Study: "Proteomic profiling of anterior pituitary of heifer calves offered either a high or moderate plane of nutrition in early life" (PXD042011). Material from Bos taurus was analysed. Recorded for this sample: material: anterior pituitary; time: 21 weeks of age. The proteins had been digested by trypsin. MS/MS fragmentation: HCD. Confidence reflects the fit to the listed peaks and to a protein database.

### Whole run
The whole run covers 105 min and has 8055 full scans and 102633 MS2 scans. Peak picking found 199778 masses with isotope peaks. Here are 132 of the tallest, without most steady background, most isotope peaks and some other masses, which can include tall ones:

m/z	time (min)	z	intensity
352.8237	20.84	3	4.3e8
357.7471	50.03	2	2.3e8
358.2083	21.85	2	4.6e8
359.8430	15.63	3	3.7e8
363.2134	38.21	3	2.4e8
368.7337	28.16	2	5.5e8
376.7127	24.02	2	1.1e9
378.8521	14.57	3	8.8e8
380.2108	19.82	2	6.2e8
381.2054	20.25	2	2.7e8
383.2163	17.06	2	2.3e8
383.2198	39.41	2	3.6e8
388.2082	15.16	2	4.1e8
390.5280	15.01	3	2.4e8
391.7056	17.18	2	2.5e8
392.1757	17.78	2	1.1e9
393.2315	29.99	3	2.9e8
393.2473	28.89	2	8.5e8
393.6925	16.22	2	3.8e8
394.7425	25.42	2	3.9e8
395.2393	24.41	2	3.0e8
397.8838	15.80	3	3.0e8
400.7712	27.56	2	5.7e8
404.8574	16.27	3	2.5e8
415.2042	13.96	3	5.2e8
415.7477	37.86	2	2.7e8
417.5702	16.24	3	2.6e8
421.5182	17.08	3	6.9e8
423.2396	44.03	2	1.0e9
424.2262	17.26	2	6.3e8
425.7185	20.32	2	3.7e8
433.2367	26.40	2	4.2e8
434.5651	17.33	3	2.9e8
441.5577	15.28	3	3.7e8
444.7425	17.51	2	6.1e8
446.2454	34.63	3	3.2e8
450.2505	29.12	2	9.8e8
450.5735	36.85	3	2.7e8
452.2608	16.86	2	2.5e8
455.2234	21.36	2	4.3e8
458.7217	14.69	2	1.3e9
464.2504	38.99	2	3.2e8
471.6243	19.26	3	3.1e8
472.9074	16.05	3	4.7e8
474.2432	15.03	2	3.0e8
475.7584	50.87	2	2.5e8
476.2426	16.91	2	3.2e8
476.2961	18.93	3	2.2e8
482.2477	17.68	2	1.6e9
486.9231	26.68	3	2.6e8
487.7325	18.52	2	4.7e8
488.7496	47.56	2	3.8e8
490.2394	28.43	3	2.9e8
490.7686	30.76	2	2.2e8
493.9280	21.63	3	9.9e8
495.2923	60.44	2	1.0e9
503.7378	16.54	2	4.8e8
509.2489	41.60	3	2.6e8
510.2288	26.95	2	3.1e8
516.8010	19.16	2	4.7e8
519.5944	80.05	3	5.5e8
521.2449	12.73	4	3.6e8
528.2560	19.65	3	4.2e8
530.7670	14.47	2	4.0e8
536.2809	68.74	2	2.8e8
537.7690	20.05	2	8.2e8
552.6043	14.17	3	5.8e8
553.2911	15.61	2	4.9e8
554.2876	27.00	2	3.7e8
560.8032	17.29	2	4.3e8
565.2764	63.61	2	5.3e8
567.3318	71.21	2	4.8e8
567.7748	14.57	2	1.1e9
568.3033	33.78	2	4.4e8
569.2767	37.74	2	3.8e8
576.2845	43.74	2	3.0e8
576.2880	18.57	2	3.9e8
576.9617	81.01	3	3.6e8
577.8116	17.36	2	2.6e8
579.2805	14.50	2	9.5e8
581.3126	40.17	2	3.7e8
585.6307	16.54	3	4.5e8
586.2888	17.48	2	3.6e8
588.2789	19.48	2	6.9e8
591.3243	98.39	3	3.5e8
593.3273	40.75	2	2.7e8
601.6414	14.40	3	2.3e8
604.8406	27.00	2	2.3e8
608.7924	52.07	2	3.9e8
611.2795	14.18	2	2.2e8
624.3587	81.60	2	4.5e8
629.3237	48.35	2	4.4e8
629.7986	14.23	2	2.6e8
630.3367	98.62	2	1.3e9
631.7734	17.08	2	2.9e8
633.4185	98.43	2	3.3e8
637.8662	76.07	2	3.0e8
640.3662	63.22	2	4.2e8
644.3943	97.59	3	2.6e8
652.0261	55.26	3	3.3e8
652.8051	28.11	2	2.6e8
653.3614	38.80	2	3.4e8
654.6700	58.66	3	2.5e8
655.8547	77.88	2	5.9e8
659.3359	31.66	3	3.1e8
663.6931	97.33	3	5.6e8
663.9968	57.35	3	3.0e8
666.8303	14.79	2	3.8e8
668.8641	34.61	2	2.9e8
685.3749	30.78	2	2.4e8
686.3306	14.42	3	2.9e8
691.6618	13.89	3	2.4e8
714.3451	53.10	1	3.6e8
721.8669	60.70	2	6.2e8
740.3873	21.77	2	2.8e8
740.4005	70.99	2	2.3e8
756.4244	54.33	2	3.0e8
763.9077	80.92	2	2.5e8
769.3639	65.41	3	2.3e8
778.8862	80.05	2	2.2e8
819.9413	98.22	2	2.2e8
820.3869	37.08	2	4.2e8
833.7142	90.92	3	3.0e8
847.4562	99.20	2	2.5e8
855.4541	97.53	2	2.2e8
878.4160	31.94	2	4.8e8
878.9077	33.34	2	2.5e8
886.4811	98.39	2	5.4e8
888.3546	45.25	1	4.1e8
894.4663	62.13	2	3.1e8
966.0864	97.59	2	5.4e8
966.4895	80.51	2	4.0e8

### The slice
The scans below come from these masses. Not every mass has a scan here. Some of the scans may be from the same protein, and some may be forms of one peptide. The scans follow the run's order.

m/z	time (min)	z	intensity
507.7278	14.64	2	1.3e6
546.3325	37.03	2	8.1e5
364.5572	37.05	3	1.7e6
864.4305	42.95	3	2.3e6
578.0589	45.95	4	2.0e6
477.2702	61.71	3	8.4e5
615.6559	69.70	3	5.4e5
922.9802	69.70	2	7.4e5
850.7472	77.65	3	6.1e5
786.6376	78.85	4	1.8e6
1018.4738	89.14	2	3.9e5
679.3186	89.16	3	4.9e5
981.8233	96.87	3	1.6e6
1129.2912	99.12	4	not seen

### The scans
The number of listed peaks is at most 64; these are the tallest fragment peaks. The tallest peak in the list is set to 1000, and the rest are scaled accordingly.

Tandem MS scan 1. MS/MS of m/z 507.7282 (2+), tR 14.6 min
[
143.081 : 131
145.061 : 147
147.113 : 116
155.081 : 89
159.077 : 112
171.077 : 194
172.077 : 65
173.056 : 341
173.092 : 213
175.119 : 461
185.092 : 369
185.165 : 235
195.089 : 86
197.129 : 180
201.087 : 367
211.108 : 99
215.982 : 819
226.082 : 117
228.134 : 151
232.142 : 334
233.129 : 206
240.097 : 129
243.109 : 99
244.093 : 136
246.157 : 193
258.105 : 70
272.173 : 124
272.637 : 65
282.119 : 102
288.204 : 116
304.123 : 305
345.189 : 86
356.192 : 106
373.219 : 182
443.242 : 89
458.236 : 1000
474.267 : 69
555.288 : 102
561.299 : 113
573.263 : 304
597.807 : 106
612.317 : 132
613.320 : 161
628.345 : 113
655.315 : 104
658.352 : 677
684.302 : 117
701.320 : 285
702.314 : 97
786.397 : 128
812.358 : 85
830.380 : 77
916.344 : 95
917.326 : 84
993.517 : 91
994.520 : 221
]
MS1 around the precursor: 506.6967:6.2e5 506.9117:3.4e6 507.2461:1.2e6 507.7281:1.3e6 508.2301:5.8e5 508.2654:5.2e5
Proposed sequence: [Acetyl]-AAEQDPEGR (almost certain, 99%)
Protein: Nicotinate phosphoribosyltransferase (NAPRT, A5PK51)
Labelled peaks:
- 175.119: y1
- 232.142: y2
- 458.236: y4
- 573.263: y5
- 701.320: y6
- 185.092: b2
- 684.302: y6-NH3
- 812.358: y7-H2O

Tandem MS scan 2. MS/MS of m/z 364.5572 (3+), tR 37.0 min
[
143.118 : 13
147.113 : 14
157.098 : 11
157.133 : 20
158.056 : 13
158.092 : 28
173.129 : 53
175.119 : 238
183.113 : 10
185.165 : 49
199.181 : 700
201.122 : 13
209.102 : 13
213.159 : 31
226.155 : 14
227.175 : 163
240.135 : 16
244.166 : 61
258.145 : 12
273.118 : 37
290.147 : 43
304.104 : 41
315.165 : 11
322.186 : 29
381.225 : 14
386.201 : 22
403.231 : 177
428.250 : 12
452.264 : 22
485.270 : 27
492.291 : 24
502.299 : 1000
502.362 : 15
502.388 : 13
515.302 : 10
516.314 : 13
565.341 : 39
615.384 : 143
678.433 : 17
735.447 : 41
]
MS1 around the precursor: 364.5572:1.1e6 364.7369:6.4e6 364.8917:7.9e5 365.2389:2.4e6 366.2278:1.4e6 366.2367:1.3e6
Proposed sequence: VGSLGLLAHPK (highly likely, 90%)
Protein: Golgin A3 (GOLGA3, A0AAA9SFD3)
Labelled peaks:
- 147.113: y1
- 244.166: y2
- 381.225: y3
- 452.264: y4
- 565.341: y5
- 678.433: y6
- 735.447: y7
- 157.098: b2
- 226.155: y2-H2O

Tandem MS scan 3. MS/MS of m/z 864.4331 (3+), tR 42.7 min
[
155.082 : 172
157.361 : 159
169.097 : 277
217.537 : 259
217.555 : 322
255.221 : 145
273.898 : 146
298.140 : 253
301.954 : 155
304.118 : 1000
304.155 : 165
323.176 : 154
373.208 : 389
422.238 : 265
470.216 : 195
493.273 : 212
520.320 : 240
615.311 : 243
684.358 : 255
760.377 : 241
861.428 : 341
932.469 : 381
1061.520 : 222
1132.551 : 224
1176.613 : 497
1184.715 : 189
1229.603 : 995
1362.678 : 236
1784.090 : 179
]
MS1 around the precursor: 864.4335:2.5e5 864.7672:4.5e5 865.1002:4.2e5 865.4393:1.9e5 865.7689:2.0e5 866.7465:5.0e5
Proposed sequence: GEPGPAVAKPSEELPAEATSSVNPEK (highly likely, 90%)
Protein: SR-related CTD associated factor 4 (SCAF4, A0A3Q1MTL1)
Labelled peaks:
- 373.208: y3
- 760.377: y7
- 861.428: y8
- 932.469: y9
- 1061.520: y10
- 1132.551: y11
- 1229.603: y12
- 615.311: y12++
- 1362.678: b14
- 470.216: y4-NH3
- 155.082: int PG
- 169.097: int PA
- 298.140: int PAE
- 422.238: int PGPAV

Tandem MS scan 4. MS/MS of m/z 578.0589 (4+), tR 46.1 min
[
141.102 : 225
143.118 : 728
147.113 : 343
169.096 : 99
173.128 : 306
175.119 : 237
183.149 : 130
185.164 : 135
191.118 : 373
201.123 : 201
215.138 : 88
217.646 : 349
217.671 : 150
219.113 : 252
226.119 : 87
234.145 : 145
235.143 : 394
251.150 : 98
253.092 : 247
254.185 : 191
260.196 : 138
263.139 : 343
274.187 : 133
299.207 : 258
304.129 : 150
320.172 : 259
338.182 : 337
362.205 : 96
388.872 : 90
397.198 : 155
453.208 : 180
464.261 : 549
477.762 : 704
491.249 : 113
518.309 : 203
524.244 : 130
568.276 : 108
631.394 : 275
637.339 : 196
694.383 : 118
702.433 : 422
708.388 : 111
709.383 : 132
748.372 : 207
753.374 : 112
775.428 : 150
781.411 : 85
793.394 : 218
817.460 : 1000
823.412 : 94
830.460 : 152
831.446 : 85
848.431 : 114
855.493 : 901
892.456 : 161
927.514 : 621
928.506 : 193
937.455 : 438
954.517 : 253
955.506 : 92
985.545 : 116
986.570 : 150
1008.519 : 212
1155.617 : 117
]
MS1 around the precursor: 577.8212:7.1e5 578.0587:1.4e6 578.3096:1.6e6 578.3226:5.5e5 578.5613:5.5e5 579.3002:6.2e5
Proposed sequence: [Carbamidomethyl]-GPAREPQVYVLDPPKEELSK (less likely, 30%) / GPARE[Carbamidomethyl]PQVYVLDPPKEELSK (less likely, 5%)
Protein: Ig-like domain-containing protein (A0AAA9T0J6), if the peptide is right
Labelled peaks for the first candidate:
- 147.113: y1
- 234.145: y2
- 830.460: y7
- 927.514: y8
- 464.261: y8++
- 1155.617: y10
- 709.383: y12++
- 568.276: b5
- 793.394: b7
- 397.198: b7++
- 892.456: b8

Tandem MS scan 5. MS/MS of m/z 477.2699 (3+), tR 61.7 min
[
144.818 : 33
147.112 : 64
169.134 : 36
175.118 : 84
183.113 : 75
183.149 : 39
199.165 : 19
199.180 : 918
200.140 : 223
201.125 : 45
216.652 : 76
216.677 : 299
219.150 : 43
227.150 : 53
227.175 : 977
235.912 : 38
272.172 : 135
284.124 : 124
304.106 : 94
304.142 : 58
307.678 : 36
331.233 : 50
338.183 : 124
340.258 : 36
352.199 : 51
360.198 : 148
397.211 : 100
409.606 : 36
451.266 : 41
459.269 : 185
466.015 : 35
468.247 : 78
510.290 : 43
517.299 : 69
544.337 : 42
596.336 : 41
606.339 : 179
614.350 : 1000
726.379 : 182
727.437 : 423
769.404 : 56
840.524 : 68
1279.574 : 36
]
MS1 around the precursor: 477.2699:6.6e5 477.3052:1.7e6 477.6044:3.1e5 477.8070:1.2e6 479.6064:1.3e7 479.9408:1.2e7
Proposed sequence: VTHIPLYFVNAR (highly likely, 90%)
Protein: Aladin (AAAS, Q0VC02)
Labelled peaks:
- 175.118: y1
- 360.198: y3
- 459.269: y4
- 606.339: y5
- 769.404: y6
- 201.125: b2
- 338.183: b3
- 451.266: b4
- 183.113: b2-H2O

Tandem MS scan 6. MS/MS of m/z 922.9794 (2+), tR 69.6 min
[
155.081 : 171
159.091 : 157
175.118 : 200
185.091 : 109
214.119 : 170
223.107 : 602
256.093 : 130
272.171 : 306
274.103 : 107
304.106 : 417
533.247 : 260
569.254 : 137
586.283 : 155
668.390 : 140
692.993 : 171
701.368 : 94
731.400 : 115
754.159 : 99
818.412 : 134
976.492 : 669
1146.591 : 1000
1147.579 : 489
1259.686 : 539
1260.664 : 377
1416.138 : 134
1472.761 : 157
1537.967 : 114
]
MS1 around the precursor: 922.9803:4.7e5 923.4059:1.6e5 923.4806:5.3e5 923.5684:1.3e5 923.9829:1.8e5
Proposed sequence: GSEVNVIGIGTSVVTC[Carbamidomethyl]PR (almost certain, 99%)
Protein: Nicotinate phosphoribosyltransferase (NAPRT, A5PK51)
Labelled peaks:
- 175.118: y1
- 272.171: y2
- 533.247: y4
- 818.412: y7
- 976.492: y9
- 1146.591: y11
- 1259.686: y12
- 274.103: b3
- 586.283: b6
- 256.093: b3-H2O
- 569.254: b6-NH3
- 214.119: int VN

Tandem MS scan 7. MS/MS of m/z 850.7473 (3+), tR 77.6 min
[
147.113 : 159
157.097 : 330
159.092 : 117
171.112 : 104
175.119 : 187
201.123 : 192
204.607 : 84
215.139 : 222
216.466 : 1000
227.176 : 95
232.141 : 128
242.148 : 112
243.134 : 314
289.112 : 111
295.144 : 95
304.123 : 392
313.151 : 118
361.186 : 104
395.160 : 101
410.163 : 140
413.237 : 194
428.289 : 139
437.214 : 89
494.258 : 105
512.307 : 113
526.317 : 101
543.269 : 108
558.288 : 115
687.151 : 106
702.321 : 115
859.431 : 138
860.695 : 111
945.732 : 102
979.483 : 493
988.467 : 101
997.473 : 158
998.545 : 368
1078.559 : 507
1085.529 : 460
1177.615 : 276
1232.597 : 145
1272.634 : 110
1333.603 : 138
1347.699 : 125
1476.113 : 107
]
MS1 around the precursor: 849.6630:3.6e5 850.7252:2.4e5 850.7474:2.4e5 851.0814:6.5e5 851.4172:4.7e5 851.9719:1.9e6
Proposed sequence: GVSSNLFFVEHTFPEQEIQEGR (highly likely, 90%)
Protein: NFX1-type zinc finger-containing protein 1 (ZNFX1, E1BN24)
Labelled peaks:
- 175.119: y1
- 232.141: y2
- 361.186: y3
- 859.431: y7
- 988.467: y8
- 1085.529: y9
- 543.269: y9++
- 1232.597: y10
- 157.097: b2
- 558.288: b6
- 313.151: b4-H2O

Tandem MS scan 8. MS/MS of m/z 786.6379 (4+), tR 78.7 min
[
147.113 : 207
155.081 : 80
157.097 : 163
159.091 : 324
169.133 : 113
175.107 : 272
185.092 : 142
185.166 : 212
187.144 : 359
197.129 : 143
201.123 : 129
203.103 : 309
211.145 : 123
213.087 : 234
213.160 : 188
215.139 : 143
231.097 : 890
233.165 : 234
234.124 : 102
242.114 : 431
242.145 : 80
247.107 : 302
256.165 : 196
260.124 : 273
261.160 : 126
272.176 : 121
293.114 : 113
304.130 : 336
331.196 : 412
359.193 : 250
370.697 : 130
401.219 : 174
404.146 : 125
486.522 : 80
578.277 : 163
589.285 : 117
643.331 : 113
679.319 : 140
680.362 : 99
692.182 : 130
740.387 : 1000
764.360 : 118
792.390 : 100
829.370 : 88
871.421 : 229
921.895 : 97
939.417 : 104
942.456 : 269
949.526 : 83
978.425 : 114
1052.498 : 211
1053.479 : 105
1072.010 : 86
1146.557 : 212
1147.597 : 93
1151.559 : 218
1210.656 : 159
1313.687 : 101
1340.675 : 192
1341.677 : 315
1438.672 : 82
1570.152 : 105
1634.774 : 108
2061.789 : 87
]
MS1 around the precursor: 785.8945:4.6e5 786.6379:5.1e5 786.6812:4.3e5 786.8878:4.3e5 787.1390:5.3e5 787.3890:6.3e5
Proposed sequence: TTGVVLDSGDGVTHAVPVYEGFAMPHSIMR (highly likely, 90%)
Protein: Beta-centractin (ACTR1B, A4IFE3)
Labelled peaks:
- 643.331: y5
- 740.387: y6
- 370.697: y6++
- 871.421: y7
- 942.456: y8
- 1146.557: y10
- 1438.672: y12
- 1634.774: y14
- 203.103: b2
- 260.124: b3
- 359.193: b4
- 185.092: b2-H2O
- 242.114: b3-H2O
- 175.107: a2
- 331.196: a4
- 256.165: int GVV

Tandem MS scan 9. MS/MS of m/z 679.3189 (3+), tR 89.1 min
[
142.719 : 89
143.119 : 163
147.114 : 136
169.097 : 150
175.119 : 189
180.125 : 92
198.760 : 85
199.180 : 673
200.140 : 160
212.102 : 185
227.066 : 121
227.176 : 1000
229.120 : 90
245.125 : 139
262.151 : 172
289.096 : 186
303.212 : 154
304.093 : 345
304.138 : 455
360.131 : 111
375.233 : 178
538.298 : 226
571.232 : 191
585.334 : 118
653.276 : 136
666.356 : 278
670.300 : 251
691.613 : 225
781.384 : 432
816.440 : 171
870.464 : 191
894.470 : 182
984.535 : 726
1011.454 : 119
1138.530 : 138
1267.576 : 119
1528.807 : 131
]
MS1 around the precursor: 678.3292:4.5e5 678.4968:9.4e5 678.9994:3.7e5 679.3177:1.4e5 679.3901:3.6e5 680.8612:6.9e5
Proposed sequence: AC[Carbamidomethyl]GAPNVVEDEIDQYLSR (almost certain, 99%)
Protein: NPL4 homolog, ubiquitin recognition factor (NPLOC4, F1N7U2)
Labelled peaks:
- 175.119: y1
- 262.151: y2
- 375.233: y3
- 538.298: y4
- 666.356: y5
- 781.384: y6
- 894.470: y7
- 1138.530: y9
- 1267.576: y10
- 289.096: b3
- 360.131: b4
- 571.232: b6
- 670.300: b7
- 245.125: y2-NH3
- 653.276: b7-NH3

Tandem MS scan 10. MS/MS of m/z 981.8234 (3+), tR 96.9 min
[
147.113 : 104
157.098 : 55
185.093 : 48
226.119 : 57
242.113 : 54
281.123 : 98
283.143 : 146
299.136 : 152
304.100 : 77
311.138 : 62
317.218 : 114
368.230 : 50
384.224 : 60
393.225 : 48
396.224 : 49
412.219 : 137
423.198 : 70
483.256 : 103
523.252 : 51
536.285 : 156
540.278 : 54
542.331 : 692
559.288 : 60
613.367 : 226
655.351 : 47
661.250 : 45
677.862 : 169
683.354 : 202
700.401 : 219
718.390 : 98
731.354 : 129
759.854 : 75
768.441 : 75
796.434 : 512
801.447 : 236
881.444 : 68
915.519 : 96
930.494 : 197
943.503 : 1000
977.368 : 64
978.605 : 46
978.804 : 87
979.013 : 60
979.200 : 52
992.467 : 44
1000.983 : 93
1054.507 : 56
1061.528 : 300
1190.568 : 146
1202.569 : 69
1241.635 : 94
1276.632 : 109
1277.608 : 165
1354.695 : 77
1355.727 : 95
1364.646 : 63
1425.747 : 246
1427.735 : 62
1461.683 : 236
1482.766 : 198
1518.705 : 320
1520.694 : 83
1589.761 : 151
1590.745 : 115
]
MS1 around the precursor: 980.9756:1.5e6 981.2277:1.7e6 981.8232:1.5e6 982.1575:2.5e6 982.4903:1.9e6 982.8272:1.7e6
Proposed sequence: HGDLLFLFPSNLAGPSSEMETSAPQGLK (almost certain, 99%)
Protein: NPL4 homolog, ubiquitin recognition factor (NPLOC4, F1N7U2)
Labelled peaks:
- 147.113: y1
- 317.218: y3
- 542.331: y5
- 613.367: y6
- 700.401: y7
- 801.447: y8
- 930.494: y9
- 1061.528: y10
- 1190.568: y11
- 1277.608: y12
- 1364.646: y13
- 1461.683: y14
- 731.354: y14++
- 1518.705: y15
- 759.854: y15++
- 1589.761: y16
- 1000.983: y20++
- 423.198: b4
- 536.285: b5
- 683.354: b6
- 796.434: b7
- 943.503: b8
- 1241.635: b11
- 1354.695: b12
- 677.862: b12++
- 1425.747: b13
- 1482.766: b14
- 992.467: y20-NH3++
- 768.441: a7
- 157.098: int PS-CO
- 185.093: int PS
- 226.119: int PQ
- 242.113: int GPS
- 281.123: int PSN-H2O
- 283.143: int PQG
- 299.136: int PSN
- 396.224: int PQGL
- 412.219: int PSNL
- 483.256: int PSNLA
- 540.278: int PSNLAG
- 661.250: int PSSEME

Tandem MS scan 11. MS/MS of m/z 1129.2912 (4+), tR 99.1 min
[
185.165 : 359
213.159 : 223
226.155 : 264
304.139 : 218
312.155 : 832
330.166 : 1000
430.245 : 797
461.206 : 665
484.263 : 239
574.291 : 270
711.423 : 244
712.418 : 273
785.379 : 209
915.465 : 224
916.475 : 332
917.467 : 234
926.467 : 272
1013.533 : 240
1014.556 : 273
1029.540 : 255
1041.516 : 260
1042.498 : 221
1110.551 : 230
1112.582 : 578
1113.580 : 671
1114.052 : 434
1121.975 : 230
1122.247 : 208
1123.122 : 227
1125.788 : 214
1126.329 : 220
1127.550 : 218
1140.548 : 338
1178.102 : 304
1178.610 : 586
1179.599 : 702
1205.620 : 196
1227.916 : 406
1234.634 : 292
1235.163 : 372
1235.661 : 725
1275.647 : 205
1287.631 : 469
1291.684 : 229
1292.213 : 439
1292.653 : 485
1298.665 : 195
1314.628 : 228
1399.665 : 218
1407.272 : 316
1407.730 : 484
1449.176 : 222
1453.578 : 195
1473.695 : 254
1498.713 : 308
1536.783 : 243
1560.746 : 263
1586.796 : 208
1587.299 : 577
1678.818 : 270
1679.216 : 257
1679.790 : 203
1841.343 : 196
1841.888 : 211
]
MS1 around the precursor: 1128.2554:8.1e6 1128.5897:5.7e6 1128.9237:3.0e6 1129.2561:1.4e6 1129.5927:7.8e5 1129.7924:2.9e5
Proposed sequence: DTLMITGTPEVTC[Carbamidomethyl]VVVN[Deamidated]VGHDNPEVQFSWFVDDVEVHTAR (less likely, 35%) / DTLMITGTPEVTC[Carbamidomethyl]VVVNVGHDN[Deamidated]PEVQFSWFVDDVEVHTAR (less likely, 30%) / DTLMITGTPEVTC[Carbamidomethyl]VVVNVGHDNPEVQFSWFVDDVEVHTAR with an M+1 precursor (less likely, 20%)
Protein: Ig-like domain-containing protein (A0AAA9T0J6), if the peptide is right
Labelled peaks for the first candidate:
- 484.263: y4
- 926.467: y8
- 1287.631: y11
- 1473.695: y12
- 1560.746: y13
- 1449.176: y25++
- 1498.713: y26++
- 1227.916: y32+++
- 330.166: b3
- 461.206: b4
- 574.291: b5
- 312.155: b3-H2O

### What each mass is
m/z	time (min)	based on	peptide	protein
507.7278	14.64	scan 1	[Acetyl]-AAEQDPEGR	NAPRT
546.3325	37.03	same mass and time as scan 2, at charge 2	VGSLGLLAHPK	GOLGA3
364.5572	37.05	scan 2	VGSLGLLAHPK	GOLGA3
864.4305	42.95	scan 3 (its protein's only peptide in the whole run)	GEPGPAVAKPSEELPAEATSSVNPEK	SCAF4 (rests on one peptide)
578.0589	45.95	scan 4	[Carbamidomethyl]-GPAREPQVYVLDPPKEELSK (only a guess)	Ig-like domain-containing protein (A0AAA9T0J6), if the peptide is right
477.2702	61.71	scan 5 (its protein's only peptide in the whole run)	VTHIPLYFVNAR	AAAS (rests on one peptide)
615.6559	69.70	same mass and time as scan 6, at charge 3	GSEVNVIGIGTSVVTC[Carbamidomethyl]PR	NAPRT
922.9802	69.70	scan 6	GSEVNVIGIGTSVVTC[Carbamidomethyl]PR	NAPRT
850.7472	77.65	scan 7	GVSSNLFFVEHTFPEQEIQEGR	ZNFX1
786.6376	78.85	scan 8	TTGVVLDSGDGVTHAVPVYEGFAMPHSIMR	ACTR1B
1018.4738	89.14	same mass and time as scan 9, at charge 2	AC[Carbamidomethyl]GAPNVVEDEIDQYLSR	NPLOC4
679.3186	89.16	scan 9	AC[Carbamidomethyl]GAPNVVEDEIDQYLSR	NPLOC4
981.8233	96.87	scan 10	HGDLLFLFPSNLAGPSSEMETSAPQGLK	NPLOC4
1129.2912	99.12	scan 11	DTLMITGTPEVTC[Carbamidomethyl]VVVN[Deamidated]VGHDNPEVQFSWFVDDVEVHTAR (only a guess)	Ig-like domain-containing protein (A0AAA9T0J6), if the peptide is right

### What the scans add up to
- Scans 1 and 6: 2 peptides of Nicotinate phosphoribosyltransferase (NAPRT, A5PK51). These scans cover residues 2-10 and 370-387 of its 538 residues.
- Scans 9 and 10: 2 peptides of NPL4 homolog, ubiquitin recognition factor (NPLOC4, F1N7U2). These scans cover residues 114-159 of its 651 residues.